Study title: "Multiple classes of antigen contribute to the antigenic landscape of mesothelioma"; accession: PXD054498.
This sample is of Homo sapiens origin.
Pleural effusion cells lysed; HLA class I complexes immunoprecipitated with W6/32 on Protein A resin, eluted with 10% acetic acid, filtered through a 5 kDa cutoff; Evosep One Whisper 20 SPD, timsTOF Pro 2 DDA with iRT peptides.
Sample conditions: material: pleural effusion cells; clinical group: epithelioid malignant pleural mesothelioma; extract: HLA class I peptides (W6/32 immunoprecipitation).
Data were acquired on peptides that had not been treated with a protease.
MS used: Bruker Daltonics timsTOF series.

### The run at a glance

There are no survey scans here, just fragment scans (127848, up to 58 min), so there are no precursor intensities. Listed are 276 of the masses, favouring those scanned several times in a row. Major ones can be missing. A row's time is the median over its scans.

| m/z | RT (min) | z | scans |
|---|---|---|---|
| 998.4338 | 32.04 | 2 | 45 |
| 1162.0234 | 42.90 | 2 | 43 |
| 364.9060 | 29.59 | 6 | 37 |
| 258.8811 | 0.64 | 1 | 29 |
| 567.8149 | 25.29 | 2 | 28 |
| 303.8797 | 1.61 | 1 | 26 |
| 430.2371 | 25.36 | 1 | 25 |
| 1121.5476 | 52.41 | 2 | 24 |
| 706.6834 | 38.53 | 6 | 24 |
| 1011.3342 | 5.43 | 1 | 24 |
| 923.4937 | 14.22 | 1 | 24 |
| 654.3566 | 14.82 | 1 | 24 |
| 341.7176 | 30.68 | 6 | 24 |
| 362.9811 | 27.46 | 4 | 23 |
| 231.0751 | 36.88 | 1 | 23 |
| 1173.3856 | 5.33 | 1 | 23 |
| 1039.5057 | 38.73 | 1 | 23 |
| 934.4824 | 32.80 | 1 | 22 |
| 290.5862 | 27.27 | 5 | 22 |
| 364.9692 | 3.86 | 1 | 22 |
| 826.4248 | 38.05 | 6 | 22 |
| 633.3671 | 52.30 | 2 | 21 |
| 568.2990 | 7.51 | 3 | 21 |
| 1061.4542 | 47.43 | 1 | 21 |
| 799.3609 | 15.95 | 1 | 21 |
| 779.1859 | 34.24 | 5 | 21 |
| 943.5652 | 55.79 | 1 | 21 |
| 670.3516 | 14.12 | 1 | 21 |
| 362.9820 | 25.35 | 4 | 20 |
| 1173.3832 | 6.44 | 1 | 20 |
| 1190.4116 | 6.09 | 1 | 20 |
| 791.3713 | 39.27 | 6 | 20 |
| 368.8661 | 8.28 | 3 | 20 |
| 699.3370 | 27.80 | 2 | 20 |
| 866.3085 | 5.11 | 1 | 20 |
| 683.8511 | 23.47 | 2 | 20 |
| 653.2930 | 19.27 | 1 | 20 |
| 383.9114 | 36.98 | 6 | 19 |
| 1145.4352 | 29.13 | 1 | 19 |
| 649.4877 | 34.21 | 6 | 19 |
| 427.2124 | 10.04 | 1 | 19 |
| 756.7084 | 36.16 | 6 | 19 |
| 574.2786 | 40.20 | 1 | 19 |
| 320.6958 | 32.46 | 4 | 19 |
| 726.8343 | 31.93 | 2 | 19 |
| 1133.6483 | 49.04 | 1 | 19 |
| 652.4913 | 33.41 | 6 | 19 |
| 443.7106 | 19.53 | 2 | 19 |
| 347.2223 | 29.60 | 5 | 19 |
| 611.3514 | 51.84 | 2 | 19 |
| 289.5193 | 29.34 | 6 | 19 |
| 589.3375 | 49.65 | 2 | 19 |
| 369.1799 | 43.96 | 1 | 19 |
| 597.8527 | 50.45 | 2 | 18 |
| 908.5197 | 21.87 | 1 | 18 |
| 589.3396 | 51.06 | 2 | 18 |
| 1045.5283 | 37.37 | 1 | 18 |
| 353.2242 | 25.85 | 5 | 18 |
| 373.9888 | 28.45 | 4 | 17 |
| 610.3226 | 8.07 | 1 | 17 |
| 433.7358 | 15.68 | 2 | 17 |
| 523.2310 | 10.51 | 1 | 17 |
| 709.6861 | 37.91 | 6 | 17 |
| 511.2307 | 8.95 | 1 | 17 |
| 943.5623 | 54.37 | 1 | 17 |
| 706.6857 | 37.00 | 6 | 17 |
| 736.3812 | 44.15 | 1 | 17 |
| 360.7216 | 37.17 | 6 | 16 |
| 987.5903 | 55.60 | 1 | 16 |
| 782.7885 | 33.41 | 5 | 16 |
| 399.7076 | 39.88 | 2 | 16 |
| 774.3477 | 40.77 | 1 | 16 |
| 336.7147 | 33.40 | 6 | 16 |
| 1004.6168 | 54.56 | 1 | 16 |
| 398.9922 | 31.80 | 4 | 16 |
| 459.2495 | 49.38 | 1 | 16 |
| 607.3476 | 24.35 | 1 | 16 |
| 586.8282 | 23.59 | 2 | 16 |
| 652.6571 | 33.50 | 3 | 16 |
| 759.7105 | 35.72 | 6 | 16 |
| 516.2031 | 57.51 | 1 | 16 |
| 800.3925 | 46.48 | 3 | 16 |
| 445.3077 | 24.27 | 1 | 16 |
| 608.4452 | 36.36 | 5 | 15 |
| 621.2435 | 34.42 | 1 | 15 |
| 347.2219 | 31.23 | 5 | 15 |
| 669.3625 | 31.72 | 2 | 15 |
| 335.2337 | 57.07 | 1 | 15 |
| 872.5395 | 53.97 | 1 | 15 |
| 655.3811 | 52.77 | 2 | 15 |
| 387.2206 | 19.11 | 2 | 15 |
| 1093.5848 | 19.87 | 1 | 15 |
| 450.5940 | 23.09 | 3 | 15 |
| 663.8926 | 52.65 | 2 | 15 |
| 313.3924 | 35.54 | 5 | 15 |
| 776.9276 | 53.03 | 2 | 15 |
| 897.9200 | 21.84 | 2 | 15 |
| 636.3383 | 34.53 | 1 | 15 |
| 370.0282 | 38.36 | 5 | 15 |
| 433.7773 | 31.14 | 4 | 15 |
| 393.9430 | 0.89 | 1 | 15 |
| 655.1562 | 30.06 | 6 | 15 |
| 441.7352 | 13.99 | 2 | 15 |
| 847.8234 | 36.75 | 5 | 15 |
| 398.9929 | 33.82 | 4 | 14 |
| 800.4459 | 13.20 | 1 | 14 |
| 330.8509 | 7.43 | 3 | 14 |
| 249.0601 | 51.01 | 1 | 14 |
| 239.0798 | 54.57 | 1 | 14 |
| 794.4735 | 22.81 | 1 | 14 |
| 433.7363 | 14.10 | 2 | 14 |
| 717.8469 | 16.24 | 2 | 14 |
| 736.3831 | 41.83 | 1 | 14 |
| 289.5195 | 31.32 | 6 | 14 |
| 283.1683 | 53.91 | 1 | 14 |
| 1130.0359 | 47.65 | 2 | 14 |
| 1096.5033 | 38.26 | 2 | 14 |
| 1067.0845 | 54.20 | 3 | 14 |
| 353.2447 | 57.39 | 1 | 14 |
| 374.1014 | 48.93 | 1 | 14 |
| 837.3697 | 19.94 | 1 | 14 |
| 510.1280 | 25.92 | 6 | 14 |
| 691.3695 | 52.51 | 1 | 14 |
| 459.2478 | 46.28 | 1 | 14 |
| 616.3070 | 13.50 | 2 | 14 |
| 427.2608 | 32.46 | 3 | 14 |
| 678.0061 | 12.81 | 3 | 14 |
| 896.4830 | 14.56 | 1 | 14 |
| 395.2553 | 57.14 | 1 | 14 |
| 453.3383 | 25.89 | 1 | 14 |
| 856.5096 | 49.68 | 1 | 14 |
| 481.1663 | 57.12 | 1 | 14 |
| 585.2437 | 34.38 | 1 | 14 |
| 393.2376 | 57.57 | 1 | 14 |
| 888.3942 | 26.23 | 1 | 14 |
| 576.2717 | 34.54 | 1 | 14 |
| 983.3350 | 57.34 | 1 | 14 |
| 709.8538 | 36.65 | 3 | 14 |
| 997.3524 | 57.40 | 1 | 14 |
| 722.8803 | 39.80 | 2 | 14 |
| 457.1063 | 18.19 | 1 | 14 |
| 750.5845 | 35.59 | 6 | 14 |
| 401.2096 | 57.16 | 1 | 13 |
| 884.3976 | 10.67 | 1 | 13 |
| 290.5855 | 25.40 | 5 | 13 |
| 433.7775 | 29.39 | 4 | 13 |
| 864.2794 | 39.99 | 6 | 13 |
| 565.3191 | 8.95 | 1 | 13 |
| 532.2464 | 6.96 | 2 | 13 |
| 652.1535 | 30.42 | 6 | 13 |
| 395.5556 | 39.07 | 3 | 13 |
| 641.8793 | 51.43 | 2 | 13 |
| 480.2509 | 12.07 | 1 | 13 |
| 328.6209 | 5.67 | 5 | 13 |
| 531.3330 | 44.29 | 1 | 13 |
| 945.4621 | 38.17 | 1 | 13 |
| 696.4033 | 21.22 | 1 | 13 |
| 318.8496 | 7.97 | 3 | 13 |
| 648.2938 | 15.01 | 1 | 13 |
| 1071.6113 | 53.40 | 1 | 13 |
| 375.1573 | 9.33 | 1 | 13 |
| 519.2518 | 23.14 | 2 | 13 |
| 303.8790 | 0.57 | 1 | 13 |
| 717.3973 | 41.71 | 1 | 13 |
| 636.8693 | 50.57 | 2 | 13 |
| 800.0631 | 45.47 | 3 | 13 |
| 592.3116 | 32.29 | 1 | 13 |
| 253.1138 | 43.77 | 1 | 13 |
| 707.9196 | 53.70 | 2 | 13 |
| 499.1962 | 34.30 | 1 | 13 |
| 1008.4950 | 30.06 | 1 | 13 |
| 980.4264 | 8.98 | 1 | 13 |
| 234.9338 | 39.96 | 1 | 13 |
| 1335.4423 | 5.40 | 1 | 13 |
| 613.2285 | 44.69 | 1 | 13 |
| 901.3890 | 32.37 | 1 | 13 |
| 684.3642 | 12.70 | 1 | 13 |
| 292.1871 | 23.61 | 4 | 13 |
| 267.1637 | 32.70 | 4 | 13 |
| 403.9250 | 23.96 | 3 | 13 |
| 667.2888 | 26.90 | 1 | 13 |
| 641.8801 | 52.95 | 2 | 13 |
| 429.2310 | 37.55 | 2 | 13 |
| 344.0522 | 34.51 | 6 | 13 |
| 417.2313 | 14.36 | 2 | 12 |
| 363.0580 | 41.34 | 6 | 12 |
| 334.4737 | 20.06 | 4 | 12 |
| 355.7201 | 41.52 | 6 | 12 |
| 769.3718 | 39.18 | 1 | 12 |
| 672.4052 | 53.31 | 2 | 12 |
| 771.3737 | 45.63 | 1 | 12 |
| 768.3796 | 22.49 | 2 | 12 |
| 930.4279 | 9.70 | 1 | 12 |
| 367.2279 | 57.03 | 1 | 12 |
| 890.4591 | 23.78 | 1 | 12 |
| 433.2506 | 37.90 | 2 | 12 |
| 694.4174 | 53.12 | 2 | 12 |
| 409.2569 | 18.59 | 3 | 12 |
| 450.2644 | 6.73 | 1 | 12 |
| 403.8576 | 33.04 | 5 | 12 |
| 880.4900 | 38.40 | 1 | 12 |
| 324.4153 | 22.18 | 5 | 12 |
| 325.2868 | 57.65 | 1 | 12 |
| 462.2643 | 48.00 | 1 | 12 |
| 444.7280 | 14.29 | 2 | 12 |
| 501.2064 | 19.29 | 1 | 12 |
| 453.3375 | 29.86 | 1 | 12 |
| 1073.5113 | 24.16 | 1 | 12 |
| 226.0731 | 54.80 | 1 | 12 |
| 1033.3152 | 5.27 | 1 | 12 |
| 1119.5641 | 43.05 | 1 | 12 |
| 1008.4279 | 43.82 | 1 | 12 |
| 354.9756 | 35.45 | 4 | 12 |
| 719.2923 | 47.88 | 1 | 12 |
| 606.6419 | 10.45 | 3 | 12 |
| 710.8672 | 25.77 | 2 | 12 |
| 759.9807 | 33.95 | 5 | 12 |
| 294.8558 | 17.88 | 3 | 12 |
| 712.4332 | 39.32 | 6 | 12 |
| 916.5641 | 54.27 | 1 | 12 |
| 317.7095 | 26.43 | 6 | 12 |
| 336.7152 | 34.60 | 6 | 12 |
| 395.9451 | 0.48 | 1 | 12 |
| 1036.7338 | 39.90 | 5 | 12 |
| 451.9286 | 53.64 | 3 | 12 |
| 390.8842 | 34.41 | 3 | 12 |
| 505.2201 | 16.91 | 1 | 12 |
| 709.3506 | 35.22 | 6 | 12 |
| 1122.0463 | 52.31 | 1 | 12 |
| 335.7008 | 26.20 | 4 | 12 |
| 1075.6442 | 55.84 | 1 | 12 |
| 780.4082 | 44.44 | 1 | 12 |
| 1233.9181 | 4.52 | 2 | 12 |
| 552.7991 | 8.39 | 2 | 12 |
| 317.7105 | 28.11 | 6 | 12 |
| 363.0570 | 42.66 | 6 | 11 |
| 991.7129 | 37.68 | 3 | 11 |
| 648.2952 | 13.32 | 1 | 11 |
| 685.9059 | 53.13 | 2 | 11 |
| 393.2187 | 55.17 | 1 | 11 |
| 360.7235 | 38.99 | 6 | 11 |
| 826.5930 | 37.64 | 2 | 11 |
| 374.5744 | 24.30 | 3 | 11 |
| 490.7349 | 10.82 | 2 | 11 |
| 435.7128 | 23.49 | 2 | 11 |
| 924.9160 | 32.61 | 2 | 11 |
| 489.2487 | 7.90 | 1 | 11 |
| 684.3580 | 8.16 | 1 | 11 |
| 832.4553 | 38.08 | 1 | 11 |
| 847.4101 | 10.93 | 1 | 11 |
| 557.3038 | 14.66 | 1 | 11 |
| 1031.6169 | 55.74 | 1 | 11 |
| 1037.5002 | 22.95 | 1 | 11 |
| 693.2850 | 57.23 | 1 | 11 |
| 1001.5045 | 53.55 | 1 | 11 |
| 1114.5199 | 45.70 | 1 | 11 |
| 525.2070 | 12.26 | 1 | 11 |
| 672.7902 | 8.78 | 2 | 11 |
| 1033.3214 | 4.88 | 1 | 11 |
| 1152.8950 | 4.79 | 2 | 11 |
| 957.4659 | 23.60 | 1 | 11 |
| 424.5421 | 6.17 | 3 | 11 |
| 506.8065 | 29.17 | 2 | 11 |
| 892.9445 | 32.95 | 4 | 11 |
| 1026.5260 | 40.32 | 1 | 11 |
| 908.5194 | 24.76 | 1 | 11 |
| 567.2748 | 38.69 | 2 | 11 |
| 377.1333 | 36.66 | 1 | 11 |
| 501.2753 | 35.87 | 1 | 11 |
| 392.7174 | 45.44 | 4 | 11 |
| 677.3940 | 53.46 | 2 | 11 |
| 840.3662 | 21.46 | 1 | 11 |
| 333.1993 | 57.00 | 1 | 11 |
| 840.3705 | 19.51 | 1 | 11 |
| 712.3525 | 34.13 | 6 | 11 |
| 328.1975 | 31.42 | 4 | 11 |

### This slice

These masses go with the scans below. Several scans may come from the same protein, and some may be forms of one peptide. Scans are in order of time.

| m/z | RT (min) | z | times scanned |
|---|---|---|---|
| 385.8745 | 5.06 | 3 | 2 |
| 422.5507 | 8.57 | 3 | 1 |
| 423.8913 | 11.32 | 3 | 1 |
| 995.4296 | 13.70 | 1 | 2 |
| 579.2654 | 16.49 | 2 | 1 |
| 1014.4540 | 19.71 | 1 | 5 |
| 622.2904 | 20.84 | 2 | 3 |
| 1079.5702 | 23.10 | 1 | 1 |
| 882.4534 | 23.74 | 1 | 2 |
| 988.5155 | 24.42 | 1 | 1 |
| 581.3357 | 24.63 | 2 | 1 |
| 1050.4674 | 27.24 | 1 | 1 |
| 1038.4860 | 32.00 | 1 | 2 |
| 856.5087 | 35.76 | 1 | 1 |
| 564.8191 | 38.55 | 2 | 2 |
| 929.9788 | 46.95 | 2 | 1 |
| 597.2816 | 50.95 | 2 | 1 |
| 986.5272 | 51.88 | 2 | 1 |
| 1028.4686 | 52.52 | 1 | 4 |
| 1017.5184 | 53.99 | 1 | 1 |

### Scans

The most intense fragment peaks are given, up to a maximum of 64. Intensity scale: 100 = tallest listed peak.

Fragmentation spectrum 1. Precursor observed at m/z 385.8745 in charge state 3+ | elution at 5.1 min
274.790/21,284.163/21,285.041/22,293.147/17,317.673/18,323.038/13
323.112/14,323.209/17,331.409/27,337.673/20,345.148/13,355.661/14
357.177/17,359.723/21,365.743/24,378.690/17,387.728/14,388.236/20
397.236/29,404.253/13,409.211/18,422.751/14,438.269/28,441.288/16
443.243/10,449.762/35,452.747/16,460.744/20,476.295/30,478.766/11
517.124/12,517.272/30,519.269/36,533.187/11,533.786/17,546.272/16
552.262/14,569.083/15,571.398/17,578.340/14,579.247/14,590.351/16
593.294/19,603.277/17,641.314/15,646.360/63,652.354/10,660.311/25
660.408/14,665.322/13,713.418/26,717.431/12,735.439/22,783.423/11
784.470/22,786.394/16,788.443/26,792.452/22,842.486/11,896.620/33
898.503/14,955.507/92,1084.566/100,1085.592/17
Putative peptide: AEGGGAKFKKY
P(correct): 0.99
From: Elongation factor Tu, mitochondrial (TUFM, P49411)
Interpreted peaks: 438.27 y3; 713.42 y5; 784.47 y6; 898.50 y8; 449.76 y8^2; 955.51 y9; 1084.57 y10; 293.15 y2-17; 533.79 y10-18^2; 478.77 b10-18^2

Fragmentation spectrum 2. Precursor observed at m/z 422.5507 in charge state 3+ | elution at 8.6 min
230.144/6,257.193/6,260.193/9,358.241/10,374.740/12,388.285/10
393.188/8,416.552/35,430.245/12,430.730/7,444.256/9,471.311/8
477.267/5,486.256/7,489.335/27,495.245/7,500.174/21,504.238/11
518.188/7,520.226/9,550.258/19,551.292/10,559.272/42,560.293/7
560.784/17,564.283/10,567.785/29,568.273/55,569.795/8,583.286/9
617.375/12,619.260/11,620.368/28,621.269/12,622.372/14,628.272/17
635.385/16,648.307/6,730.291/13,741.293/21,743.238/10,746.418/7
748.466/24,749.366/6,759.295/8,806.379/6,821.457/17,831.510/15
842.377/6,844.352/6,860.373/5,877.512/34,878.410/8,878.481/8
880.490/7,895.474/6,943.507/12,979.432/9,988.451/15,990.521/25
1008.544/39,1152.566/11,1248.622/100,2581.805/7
Putative peptide: QEMEKMTKKI
P(correct): 0.99
From: Alpha-taxilin (TXLNA, P40222) (or a close relative)
Interpreted peaks: 260.19 y2; 388.29 y3; 489.34 y4; 620.37 y5; 748.47 y6; 374.74 y6^2; 877.51 y7; 1008.54 y8; 518.19 b4; 567.79 b9^2; 471.31 y4-18; 430.25 y7-18^2; 990.52 y8-18; 560.29 y9-18^2; 560.78 y9-17^2; 500.17 b4-18; 628.27 b5-18; 759.30 b6-18; 860.37 b7-18; 988.45 b8-18; 559.27 b9-17^2; 416.55 precursor-18^3; 230.14 TK internal; 257.19 KK internal; 358.24 TKK internal; 520.23 MEKM internal

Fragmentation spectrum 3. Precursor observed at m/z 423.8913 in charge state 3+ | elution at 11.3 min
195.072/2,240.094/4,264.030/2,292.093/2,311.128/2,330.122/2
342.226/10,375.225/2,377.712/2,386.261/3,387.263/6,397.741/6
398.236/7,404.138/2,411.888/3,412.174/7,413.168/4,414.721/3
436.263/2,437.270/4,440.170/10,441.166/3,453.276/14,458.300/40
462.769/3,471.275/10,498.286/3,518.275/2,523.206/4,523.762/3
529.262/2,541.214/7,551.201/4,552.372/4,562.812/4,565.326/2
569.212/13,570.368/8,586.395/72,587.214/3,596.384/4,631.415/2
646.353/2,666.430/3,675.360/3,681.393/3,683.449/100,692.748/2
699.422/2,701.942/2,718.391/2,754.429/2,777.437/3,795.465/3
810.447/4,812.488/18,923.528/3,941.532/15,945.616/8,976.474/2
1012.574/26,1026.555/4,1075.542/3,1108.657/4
Putative peptide: QEAEEPKARVL
P(correct): 0.99
From: M-phase inducer phosphatase 2 (CDC25B, P30305)
Interpreted peaks: 387.26 y3; 458.30 y4; 586.40 y5; 683.45 y6; 342.23 y6^2; 812.49 y7; 941.53 y8; 471.28 y8^2; 1012.57 y9; 587.21 b5; 666.43 y6-17; 795.47 y7-17; 397.74 y7-18^2; 398.24 y7-17^2; 923.53 y8-18; 498.29 y9-17^2; 240.09 b2-18; 311.13 b3-18; 440.17 b4-18; 441.17 b4-17; 569.21 b5-18; 330.12 EAE internal

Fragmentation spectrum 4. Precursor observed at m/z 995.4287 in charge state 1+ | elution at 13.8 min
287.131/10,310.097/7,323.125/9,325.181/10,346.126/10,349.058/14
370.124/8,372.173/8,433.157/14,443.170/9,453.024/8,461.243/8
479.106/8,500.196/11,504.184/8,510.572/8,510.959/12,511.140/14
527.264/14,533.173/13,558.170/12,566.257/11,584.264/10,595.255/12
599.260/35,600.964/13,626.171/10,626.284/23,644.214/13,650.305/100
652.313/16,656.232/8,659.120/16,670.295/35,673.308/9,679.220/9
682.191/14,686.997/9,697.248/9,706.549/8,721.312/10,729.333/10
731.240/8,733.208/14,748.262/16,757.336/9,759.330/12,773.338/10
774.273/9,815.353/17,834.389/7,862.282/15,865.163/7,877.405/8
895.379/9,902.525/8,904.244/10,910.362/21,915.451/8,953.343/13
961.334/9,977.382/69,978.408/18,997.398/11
Putative peptide: TEDPGVASGY
P(correct): 0.99
From: Cytokine receptor common subunit beta (CSF2RB, P32927)
Interpreted peaks: 650.31 y7; 346.13 b3; 443.17 b4; 500.20 b5; 599.26 b6; 670.30 b7; 757.34 b8; 729.33 a8; 977.38 precursor-18; 978.41 precursor-17; 325.18 PGVA internal

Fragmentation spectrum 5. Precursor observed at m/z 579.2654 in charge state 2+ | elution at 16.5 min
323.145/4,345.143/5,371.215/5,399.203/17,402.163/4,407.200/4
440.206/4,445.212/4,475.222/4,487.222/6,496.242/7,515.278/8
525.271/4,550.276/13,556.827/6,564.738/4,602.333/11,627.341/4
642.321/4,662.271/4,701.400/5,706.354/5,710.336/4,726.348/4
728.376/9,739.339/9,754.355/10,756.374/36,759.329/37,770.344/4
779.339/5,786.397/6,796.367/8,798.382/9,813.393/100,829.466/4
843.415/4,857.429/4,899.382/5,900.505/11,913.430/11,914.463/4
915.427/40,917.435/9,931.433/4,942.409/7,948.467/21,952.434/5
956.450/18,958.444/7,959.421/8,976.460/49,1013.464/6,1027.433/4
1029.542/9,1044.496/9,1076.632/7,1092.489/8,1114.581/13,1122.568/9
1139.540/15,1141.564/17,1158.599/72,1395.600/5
Putative peptide: NQRPPYGYY
P(correct): 0.99
From: RNA guanine-N7 methyltransferase activating subunit (RAMAC, Q9BTL3) (or a close relative)
Interpreted peaks: 345.14 y2; 402.16 y3; 662.27 y5; 759.33 y6; 915.43 y7; 399.20 b3; 756.37 b6; 813.39 b7; 407.20 b7^2; 976.46 b8; 739.34 b6-17; 796.37 b7-17; 958.44 b8-18; 959.42 b8-17; 371.22 a3; 728.38 a6; 948.47 a8

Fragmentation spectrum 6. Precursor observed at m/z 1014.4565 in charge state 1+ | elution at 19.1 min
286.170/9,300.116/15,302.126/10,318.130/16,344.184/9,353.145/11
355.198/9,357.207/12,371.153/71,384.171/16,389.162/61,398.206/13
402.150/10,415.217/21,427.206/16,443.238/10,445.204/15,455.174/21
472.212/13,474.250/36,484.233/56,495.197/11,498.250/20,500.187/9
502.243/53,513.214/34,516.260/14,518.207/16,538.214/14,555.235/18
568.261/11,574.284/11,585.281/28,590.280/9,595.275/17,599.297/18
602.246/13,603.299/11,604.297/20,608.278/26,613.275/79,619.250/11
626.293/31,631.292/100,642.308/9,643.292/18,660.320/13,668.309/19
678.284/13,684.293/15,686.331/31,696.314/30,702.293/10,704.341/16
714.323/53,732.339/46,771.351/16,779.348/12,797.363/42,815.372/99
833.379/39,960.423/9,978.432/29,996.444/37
Putative peptide: SETALETTY
P(correct): 0.99
From: Phostensin (PPP1R18, Q6NYC8)
Interpreted peaks: 384.17 y3; 513.21 y4; 626.29 y5; 318.13 b3; 389.16 b4; 502.24 b5; 631.29 b6; 732.34 b7; 833.38 b8; 495.20 y4-18; 608.28 y5-18; 371.15 b4-18; 484.23 b5-18; 613.28 b6-18; 714.32 b7-18; 815.37 b8-18; 474.25 a5; 603.30 a6; 704.34 a7; 996.44 precursor-18; 286.17 TAL internal; 302.13 ETA internal; 415.22 ETAL internal

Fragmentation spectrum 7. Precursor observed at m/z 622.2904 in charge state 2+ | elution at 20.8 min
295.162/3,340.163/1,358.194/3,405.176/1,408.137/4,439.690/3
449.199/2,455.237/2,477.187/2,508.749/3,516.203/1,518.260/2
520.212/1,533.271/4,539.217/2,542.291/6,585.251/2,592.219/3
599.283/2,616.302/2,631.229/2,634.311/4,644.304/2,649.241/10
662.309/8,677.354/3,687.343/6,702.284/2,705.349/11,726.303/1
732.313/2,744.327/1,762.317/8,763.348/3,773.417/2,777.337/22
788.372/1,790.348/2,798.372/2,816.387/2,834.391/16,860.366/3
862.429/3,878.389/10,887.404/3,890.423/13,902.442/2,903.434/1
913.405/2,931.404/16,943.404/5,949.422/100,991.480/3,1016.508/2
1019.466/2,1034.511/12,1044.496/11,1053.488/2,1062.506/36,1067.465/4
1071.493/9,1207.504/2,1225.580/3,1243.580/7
Putative peptide: ATKGPSYEDLY
P(correct): 0.99
From: General transcription factor IIE subunit 1 (GTF2E1, P29083)
Interpreted peaks: 295.16 y2; 702.28 y5; 943.40 y8; 1071.49 y9; 542.29 b6; 705.35 b7; 834.39 b8; 949.42 b9; 1062.51 b10; 1053.49 y9-18; 687.34 b7-18; 816.39 b8-18; 931.40 b9-18; 1044.50 b10-18; 677.35 a7; 1034.51 a10; 1243.58 precursor; 405.18 GPSY internal; 408.14 YED internal; 477.19 PSYE internal; 592.22 PSYED internal

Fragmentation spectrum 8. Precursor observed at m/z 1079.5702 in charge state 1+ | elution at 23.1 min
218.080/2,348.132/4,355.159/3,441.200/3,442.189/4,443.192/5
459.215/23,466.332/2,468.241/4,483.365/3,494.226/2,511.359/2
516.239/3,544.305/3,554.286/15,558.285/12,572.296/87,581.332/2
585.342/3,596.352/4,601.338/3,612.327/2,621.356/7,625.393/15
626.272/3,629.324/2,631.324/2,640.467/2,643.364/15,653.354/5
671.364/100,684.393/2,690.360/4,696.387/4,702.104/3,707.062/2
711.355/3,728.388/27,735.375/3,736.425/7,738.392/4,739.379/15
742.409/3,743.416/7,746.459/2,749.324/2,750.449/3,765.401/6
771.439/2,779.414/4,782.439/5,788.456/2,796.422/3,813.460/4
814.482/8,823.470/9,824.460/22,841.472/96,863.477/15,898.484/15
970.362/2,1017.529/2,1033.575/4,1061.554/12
Putative peptide: SENKIVGIGY
P(correct): 0.99
From: Deoxycytidylate deaminase (DCTD, P32321)
Interpreted peaks: 621.36 y6; 863.48 y8; 459.22 b4; 572.30 b5; 671.36 b6; 728.39 b7; 841.47 b8; 898.48 b9; 554.29 b5-18; 653.35 b6-18; 711.36 b7-17; 823.47 b8-18; 824.46 b8-17; 544.31 a5; 643.36 a6; 1061.55 precursor-18

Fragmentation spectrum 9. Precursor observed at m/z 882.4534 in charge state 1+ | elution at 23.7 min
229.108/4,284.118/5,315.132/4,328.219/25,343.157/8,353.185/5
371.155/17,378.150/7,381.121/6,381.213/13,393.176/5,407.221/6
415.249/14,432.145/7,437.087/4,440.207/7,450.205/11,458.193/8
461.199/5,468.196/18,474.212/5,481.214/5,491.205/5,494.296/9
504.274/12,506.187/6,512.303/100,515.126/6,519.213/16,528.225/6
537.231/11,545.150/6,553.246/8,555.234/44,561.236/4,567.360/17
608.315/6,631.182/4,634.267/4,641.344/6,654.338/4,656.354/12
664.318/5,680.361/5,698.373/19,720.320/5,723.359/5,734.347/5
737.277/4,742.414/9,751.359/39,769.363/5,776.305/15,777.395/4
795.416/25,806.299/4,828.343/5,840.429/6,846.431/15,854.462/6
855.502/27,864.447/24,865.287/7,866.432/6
Putative peptide: SPGEPSPVL
P(correct): 0.99
From: Phostensin (PPP1R18, Q6NYC8)
Interpreted peaks: 328.22 y3; 415.25 y4; 512.30 y5; 641.34 y6; 698.37 y7; 795.42 y8; 371.16 b4; 468.20 b5; 555.23 b6; 751.36 b8; 494.30 y5-18; 680.36 y7-18; 777.40 y8-18; 537.23 b6-18; 634.27 b7-18; 343.16 a4; 440.21 a5; 723.36 a8; 864.45 precursor-18; 284.12 PGE internal; 381.21 PSPV internal

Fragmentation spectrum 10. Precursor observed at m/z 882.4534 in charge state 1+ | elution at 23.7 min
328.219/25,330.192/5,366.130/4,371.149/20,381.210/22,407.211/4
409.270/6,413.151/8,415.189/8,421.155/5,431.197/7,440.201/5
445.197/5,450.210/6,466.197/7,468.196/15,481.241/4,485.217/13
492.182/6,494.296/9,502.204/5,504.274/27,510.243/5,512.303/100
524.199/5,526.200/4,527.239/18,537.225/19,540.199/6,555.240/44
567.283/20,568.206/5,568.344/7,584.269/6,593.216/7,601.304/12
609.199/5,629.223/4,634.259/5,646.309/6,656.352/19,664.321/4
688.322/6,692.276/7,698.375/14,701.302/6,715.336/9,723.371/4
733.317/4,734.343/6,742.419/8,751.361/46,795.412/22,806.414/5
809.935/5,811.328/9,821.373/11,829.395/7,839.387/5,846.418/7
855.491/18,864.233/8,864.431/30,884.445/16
Same precursor as scan 9 and at about the same time. The peaks in common include that scan's b4, b5, b6, b8, y3, y5, y7 and y8.
Putative peptide: SPGEPSPVL
P(correct): 0.99
From: Phostensin (PPP1R18, Q6NYC8)
Interpreted peaks: 328.22 y3; 512.30 y5; 698.38 y7; 795.41 y8; 371.15 b4; 468.20 b5; 555.24 b6; 751.36 b8; 494.30 y5-18; 450.21 b5-18; 537.23 b6-18; 634.26 b7-18; 733.32 b8-18; 527.24 a6; 864.43 precursor-18; 381.21 PSPV internal

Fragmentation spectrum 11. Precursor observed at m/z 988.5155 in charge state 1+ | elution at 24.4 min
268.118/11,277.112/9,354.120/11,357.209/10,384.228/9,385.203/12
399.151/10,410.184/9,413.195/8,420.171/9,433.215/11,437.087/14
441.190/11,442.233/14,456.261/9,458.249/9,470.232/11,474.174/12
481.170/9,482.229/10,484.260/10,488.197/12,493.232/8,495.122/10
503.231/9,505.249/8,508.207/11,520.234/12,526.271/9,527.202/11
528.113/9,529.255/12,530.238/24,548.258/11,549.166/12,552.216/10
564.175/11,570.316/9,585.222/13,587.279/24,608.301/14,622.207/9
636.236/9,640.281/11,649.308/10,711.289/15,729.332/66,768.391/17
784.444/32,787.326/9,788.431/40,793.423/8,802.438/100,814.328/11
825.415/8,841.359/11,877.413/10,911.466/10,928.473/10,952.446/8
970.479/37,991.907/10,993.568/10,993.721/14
Putative peptide: AELAVGSRW
P(correct): 0.99
From: Calcium uptake protein 1, mitochondrial (MICU1, Q9BPX6)
Interpreted peaks: 505.25 y4; 788.43 y7; 385.20 b4; 484.26 b5; 784.44 b8; 587.28 y5-17; 357.21 a4; 970.48 precursor-18

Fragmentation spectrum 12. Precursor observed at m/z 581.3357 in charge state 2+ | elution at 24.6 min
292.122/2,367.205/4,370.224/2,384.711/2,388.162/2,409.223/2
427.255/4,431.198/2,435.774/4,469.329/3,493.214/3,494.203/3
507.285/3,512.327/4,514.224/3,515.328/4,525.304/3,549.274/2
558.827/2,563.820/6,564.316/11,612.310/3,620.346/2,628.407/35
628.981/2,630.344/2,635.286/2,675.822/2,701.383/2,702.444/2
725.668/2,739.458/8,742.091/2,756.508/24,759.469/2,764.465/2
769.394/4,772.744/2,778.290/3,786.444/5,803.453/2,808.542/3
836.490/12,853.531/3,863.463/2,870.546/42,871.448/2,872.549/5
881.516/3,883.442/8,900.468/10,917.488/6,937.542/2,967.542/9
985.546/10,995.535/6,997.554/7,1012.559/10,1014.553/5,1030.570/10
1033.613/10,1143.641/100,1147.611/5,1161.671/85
Putative peptide: QYNKLRNLL
P(correct): 0.99
From: DIS3-like exonuclease 1 (DIS3L, Q8TF46)
Interpreted peaks: 515.33 y4; 628.41 y5; 756.51 y6; 870.55 y7; 435.77 y7^2; 1033.61 y8; 292.12 b2; 803.45 b6; 917.49 b7; 1030.57 b8; 739.46 y6-17; 853.53 y7-17; 427.26 y7-17^2; 388.16 b3-18; 900.47 b7-17; 1012.56 b8-18; 507.29 b8-17^2; 1161.67 precursor; 512.33 NKLR internal

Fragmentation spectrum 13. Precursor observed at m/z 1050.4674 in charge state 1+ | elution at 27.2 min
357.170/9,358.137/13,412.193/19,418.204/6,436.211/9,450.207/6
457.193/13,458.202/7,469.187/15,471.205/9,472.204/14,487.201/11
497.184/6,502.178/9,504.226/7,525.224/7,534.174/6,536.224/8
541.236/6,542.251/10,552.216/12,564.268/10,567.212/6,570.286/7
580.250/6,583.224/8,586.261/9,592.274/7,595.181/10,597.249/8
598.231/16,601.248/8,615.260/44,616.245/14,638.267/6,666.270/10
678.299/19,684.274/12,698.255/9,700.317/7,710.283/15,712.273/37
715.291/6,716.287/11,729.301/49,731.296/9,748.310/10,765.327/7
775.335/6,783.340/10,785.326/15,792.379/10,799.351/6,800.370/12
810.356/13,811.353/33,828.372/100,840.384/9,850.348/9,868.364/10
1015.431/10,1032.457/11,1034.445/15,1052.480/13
Putative peptide: EEIDQNVGF
P(correct): 0.99
From: Steroid 17-alpha-hydroxylase/17,20 lyase (CYP17A1, P05093)
Interpreted peaks: 436.21 y4; 564.27 y5; 792.38 y7; 487.20 b4; 615.26 b5; 729.30 b6; 828.37 b7; 418.20 y4-18; 469.19 b4-18; 597.25 b5-18; 598.23 b5-17; 712.27 b6-17; 810.36 b7-18; 811.35 b7-17; 868.36 b8-17; 800.37 a7; 1032.46 precursor-18; 357.17 IDQ internal; 358.14 DQN internal

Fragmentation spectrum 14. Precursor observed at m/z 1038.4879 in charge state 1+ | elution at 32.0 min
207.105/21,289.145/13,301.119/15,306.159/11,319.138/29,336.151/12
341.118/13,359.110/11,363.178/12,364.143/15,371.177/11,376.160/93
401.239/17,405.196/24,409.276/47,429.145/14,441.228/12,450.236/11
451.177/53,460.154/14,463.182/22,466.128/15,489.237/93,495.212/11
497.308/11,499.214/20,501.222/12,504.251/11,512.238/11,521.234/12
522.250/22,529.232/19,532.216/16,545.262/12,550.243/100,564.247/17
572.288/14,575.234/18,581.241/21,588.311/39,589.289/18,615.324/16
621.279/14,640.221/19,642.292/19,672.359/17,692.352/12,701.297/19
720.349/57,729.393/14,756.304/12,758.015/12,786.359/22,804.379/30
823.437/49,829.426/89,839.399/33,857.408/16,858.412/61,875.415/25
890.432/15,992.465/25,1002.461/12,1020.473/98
Putative peptide: SFTDVIGHY
P(correct): 0.99
From: Mitochondrial ubiquitin ligase activator of NFKB 1 (MUL1, Q969V5)
Interpreted peaks: 319.14 y2; 376.16 y3; 489.24 y4; 588.31 y5; 804.38 y7; 336.15 b3; 451.18 b4; 550.24 b5; 720.35 b7; 857.41 b8; 786.36 y7-18; 839.40 b8-18; 522.25 a5; 692.35 a7; 1020.47 precursor-18; 364.14 FTD internal

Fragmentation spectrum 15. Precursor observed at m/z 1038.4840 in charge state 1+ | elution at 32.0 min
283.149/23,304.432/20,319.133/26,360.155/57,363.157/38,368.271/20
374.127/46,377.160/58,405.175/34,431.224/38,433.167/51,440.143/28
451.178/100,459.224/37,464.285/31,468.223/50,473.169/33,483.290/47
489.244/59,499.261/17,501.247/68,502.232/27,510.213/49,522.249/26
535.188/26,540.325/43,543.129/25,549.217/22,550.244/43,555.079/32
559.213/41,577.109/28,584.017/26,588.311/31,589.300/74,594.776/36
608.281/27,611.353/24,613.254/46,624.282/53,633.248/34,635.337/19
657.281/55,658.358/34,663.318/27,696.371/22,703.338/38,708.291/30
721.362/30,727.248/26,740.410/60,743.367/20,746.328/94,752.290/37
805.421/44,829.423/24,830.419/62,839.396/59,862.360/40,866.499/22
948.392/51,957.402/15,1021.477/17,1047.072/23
Same precursor as scan 14 and at about the same time. The peaks in common include that scan's b4, b5, y2, y4 and y5.
Putative peptide: SFTDVIGHY
P(correct): 0.98
From: Mitochondrial ubiquitin ligase activator of NFKB 1 (MUL1, Q969V5)
Interpreted peaks: 319.13 y2; 489.24 y4; 588.31 y5; 703.34 y6; 451.18 b4; 550.24 b5; 663.32 b6; 433.17 b4-18; 839.40 b8-18; 522.25 a5; 635.34 a6; 1021.48 precursor-17

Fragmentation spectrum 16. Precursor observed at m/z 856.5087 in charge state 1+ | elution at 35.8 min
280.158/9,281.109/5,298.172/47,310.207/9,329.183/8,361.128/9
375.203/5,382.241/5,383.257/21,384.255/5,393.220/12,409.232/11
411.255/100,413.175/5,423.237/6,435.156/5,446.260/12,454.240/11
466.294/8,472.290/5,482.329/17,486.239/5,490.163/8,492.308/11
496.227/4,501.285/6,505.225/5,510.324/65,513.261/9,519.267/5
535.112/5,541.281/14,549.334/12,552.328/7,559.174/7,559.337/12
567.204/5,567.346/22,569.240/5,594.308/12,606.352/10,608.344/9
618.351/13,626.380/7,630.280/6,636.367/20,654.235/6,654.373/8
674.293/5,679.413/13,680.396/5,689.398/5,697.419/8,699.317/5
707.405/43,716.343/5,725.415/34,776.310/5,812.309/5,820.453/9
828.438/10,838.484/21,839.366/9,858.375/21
Putative peptide: TPVIVGSAL
P(correct): 0.99
From: Elongation factor Tu, mitochondrial (TUFM, P49411)
Interpreted peaks: 446.26 y5; 559.34 y6; 298.17 b3; 411.26 b4; 510.32 b5; 567.35 b6; 654.37 b7; 725.42 b8; 329.18 y4-18; 492.31 b5-18; 549.33 b6-18; 636.37 b7-18; 707.41 b8-18; 383.26 a4; 482.33 a5; 626.38 a7; 697.42 a8; 838.48 precursor-18; 310.21 PVI internal; 466.29 PVIVG internal; 384.26 a4 M+1

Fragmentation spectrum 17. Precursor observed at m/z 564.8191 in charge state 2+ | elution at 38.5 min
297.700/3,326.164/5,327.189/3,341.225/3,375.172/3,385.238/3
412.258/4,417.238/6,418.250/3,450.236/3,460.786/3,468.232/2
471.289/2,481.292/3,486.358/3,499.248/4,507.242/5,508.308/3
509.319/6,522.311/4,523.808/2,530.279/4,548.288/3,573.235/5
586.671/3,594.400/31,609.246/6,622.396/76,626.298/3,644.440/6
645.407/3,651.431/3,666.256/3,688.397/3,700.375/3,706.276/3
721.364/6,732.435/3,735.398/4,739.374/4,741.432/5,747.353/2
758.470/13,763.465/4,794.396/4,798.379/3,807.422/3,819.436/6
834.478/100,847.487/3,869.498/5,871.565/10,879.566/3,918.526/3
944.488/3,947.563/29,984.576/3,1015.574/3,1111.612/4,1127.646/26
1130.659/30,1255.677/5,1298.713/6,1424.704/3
Putative peptide: AIRAPLPDLY
P(correct): 0.99
From: Probable ATP-dependent RNA helicase DDX17 (DDX17, Q92841)
Interpreted peaks: 507.24 y4; 944.49 y8; 341.23 b3; 412.26 b4; 509.32 b5; 622.40 b6; 834.48 b8; 947.56 b9; 594.40 a6; 326.16 LPD internal

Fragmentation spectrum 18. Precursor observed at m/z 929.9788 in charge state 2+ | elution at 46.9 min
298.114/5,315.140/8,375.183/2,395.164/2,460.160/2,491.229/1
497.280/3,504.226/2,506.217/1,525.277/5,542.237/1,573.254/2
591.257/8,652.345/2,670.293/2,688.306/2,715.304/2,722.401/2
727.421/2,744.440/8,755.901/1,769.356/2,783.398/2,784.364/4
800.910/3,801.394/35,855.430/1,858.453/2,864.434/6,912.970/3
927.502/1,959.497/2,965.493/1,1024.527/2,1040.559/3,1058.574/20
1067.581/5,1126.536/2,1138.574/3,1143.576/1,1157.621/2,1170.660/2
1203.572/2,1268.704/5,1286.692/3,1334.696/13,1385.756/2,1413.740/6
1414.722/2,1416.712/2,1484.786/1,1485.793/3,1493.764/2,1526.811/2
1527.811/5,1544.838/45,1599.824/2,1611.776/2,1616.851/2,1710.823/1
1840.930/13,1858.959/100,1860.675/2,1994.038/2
Putative peptide: WQPIPVHTVPLSEDQL
P(correct): 0.99
From: Prostatic acid phosphatase (ACP3, P15309)
Interpreted peaks: 375.18 y3; 504.23 y4; 591.26 y5; 801.39 y7; 1138.57 y10; 1334.70 y12; 1544.84 y14; 315.14 b2; 525.28 b4; 858.45 b7; 959.50 b8; 1058.57 b9; 1268.70 b11; 1484.79 b13; 1599.82 b14; 864.43 b15^2; 573.25 y5-18; 783.40 y7-18; 784.36 y7-17; 1526.81 y14-18; 1527.81 y14-17; 298.11 b2-17; 395.16 b3-17; 1040.56 b9-18; 1710.82 b15-17; 855.43 b15-18^2; 497.28 a4; 1858.96 precursor; 460.16 SEDQ internal; 542.24 PLSED internal; 670.29 PLSEDQ internal

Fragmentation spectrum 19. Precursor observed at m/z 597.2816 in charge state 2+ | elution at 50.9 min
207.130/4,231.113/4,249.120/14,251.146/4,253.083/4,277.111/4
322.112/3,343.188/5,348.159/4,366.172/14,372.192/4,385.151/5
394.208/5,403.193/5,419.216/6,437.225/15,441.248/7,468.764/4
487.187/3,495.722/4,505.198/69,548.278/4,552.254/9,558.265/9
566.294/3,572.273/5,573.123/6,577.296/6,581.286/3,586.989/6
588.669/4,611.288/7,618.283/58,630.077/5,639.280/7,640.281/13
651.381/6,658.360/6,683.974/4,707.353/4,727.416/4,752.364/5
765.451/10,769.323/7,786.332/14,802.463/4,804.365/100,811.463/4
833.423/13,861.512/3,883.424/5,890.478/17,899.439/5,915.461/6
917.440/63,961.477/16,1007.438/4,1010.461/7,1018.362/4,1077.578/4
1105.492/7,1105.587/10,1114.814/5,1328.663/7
Putative peptide: EFIWLHDSF
P(correct): 0.99
From: Sorting nexin-6 (SNX6, Q9UNH7)
Interpreted peaks: 505.20 y4; 618.28 y5; 804.37 y6; 917.44 y7; 277.11 b2; 487.19 y4-18; 786.33 y6-18; 899.44 y7-18; 372.19 b3-18; 558.27 b4-18; 1010.46 b8-18; 249.12 a2; 251.15 LH internal; 366.17 LHD internal; 437.23 WLH internal; 552.25 WLHD internal

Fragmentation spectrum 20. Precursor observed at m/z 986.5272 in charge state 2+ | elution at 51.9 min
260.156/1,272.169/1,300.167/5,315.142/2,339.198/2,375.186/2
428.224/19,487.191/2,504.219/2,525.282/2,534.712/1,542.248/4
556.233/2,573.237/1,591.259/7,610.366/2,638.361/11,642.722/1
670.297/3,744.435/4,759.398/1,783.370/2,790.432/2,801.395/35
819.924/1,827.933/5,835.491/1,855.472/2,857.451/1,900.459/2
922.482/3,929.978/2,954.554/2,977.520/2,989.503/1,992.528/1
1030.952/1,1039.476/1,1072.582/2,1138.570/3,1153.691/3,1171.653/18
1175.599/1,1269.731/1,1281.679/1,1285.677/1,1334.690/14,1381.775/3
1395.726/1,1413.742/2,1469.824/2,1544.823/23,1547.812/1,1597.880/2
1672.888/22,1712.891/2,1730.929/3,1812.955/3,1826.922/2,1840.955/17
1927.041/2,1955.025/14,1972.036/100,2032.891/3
Against scan 18, this peptide measures about 113.10 Da heavier. Shared peaks include scan 18's y3, y4, y5, y7, y10, y12 and y14. Shifted by that mass: scan 18's b4 to 638.36 (b5 here), b8 to 1072.58 (b9 here), b9 to 1171.65 (b10 here), b11 to 1381.78 (b12 here), b13 to 1597.88 (b14 here).
Putative peptide: LWQPIPVHTVPLSEDQL
P(correct): 0.99
From: Prostatic acid phosphatase (ACP3, P15309)
Interpreted peaks: 260.16 y2; 375.19 y3; 504.22 y4; 591.26 y5; 801.40 y7; 900.46 y8; 1138.57 y10; 1334.69 y12; 1544.82 y14; 1672.89 y15; 929.98 y16^2; 300.17 b2; 428.22 b3; 525.28 b4; 638.36 b5; 1072.58 b9; 1171.65 b10; 1381.78 b12; 1597.88 b14; 1712.89 b15; 1840.96 b16; 487.19 y4-17; 573.24 y5-18; 783.37 y7-18; 827.93 y15-18^2; 790.43 b14-18^2; 272.17 a2; 610.37 a5; 1812.96 a16; 977.52 precursor-18^2; 1972.04 precursor; 315.14 WQ internal; 339.20 QPI internal; 542.25 PLSED internal; 670.30 PLSEDQ internal

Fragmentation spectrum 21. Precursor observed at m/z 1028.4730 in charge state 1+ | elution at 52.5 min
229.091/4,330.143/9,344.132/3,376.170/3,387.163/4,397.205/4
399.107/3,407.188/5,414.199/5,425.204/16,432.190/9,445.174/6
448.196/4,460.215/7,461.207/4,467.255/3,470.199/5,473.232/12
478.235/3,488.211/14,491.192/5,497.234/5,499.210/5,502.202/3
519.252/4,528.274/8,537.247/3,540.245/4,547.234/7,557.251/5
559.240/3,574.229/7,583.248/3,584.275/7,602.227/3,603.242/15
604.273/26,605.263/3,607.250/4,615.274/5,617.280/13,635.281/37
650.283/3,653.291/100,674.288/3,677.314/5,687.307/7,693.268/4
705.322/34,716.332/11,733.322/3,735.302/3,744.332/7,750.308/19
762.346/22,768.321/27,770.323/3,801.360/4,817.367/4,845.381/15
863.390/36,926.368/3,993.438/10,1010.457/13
Putative peptide: LFDPMTGTF
P(correct): 0.99
From: General transcription factor IIE subunit 1 (GTF2E1, P29083)
Interpreted peaks: 425.20 y4; 653.29 y6; 768.32 y7; 473.23 b4; 604.27 b5; 705.32 b6; 762.35 b7; 863.39 b8; 407.19 y4-18; 635.28 y6-18; 750.31 y7-18; 687.31 b6-18; 744.33 b7-18; 845.38 b8-18; 1010.46 precursor-18; 330.14 PMT internal; 387.16 PMTG internal; 445.17 DPMT internal; 488.21 PMTGT internal; 491.19 FDPM internal

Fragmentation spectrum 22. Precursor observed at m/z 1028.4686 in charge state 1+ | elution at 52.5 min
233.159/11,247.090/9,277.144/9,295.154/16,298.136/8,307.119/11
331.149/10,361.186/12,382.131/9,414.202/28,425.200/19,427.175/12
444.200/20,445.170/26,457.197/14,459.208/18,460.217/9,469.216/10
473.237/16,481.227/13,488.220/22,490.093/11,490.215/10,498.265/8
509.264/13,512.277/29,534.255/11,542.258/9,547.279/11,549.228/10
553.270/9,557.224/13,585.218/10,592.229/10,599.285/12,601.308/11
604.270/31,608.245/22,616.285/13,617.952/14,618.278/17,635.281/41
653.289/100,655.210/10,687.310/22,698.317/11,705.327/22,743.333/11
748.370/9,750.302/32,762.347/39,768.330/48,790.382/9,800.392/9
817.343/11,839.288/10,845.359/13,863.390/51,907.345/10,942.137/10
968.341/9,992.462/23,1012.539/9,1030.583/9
The same precursor as scan 21 and at about the same time. Shared peaks include that scan's b4, b5, b6, b7, b8, y4, y6 and y7.
Putative peptide: LFDPMTGTF
P(correct): 0.99
From: General transcription factor IIE subunit 1 (GTF2E1, P29083)
Interpreted peaks: 425.20 y4; 653.29 y6; 768.33 y7; 473.24 b4; 604.27 b5; 705.33 b6; 762.35 b7; 863.39 b8; 635.28 y6-18; 750.30 y7-18; 687.31 b6-18; 845.36 b8-18; 233.16 a2; 445.17 DPMT internal; 488.22 PMTGT internal

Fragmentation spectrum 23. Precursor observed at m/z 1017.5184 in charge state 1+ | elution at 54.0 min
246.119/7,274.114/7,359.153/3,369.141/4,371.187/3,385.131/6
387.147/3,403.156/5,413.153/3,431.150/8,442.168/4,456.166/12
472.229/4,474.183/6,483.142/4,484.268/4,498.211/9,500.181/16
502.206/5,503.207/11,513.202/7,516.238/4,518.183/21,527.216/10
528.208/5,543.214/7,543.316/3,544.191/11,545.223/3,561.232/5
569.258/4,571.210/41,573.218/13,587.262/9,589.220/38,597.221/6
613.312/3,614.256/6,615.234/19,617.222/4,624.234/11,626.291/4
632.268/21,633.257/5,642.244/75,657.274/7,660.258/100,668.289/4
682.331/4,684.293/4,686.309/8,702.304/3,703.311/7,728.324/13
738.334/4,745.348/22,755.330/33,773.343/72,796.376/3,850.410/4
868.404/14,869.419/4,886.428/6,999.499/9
Putative peptide: SWEDAAILL
P(correct): 0.99
From: Cytokine receptor common subunit beta (CSF2RB, P32927)
Interpreted peaks: 274.11 b2; 403.16 b3; 518.18 b4; 589.22 b5; 660.26 b6; 773.34 b7; 886.43 b8; 500.18 b4-18; 571.21 b5-18; 642.24 b6-18; 755.33 b7-18; 868.40 b8-18; 246.12 a2; 561.23 a5; 632.27 a6; 745.35 a7; 999.50 precursor-18; 371.19 DAAI internal; 387.15 EDAA internal; 431.15 WED internal; 869.42 b8-18 M+1

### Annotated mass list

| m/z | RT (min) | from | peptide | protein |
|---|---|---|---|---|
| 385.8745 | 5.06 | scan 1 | AEGGGAKFKKY | TUFM |
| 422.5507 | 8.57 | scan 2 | QEMEKMTKKI | TXLNA (or a close relative) |
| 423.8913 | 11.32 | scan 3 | QEAEEPKARVL | CDC25B |
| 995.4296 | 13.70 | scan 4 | TEDPGVASGY | CSF2RB |
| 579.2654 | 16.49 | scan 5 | NQRPPYGYY | RAMAC (or a close relative) |
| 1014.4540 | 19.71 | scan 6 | SETALETTY | PPP1R18 |
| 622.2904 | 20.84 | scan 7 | ATKGPSYEDLY | GTF2E1 |
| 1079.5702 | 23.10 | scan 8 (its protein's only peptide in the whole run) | SENKIVGIGY | DCTD (rests on one peptide) |
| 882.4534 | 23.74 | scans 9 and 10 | SPGEPSPVL | PPP1R18 |
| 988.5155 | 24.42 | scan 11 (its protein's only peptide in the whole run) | AELAVGSRW | MICU1 (rests on one peptide) |
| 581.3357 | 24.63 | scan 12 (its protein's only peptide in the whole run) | QYNKLRNLL | DIS3L (rests on one peptide) |
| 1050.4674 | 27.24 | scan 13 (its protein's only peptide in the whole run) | EEIDQNVGF | CYP17A1 (rests on one peptide) |
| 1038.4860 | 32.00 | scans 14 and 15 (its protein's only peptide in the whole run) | SFTDVIGHY | MUL1 (rests on one peptide) |
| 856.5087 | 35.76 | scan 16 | TPVIVGSAL | TUFM |
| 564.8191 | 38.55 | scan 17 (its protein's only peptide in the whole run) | AIRAPLPDLY | DDX17 (rests on one peptide) |
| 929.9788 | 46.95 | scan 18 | WQPIPVHTVPLSEDQL | ACP3 |
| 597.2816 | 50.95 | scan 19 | EFIWLHDSF | SNX6 |
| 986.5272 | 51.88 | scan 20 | LWQPIPVHTVPLSEDQL | ACP3 |
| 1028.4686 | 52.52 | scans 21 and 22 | LFDPMTGTF | GTF2E1 |
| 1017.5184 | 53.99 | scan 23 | SWEDAAILL | CSF2RB |

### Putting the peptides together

- Scans 1 and 16: 2 peptides of Elongation factor Tu, mitochondrial (TUFM, P49411). These scans cover residues 85-95 and 216-224 of its 455 residues.
- Scans 4 and 23: 2 peptides of Cytokine receptor common subunit beta (CSF2RB, P32927). These scans cover residues 181-189 and 702-711 of its 897 residues.
- Scans 6, 9 and 10: 2 peptides of Phostensin (PPP1R18, Q6NYC8). These scans cover residues 54-62 and 543-551 of its 613 residues.
- Scans 7, 21 and 22: 2 peptides of General transcription factor IIE subunit 1 (GTF2E1, P29083). These scans cover residues 144-152 and 240-250 of its 439 residues.
- Scans 18 and 20: 2 peptides of Prostatic acid phosphatase (ACP3, P15309). These scans cover residues 137-153 of its 386 residues.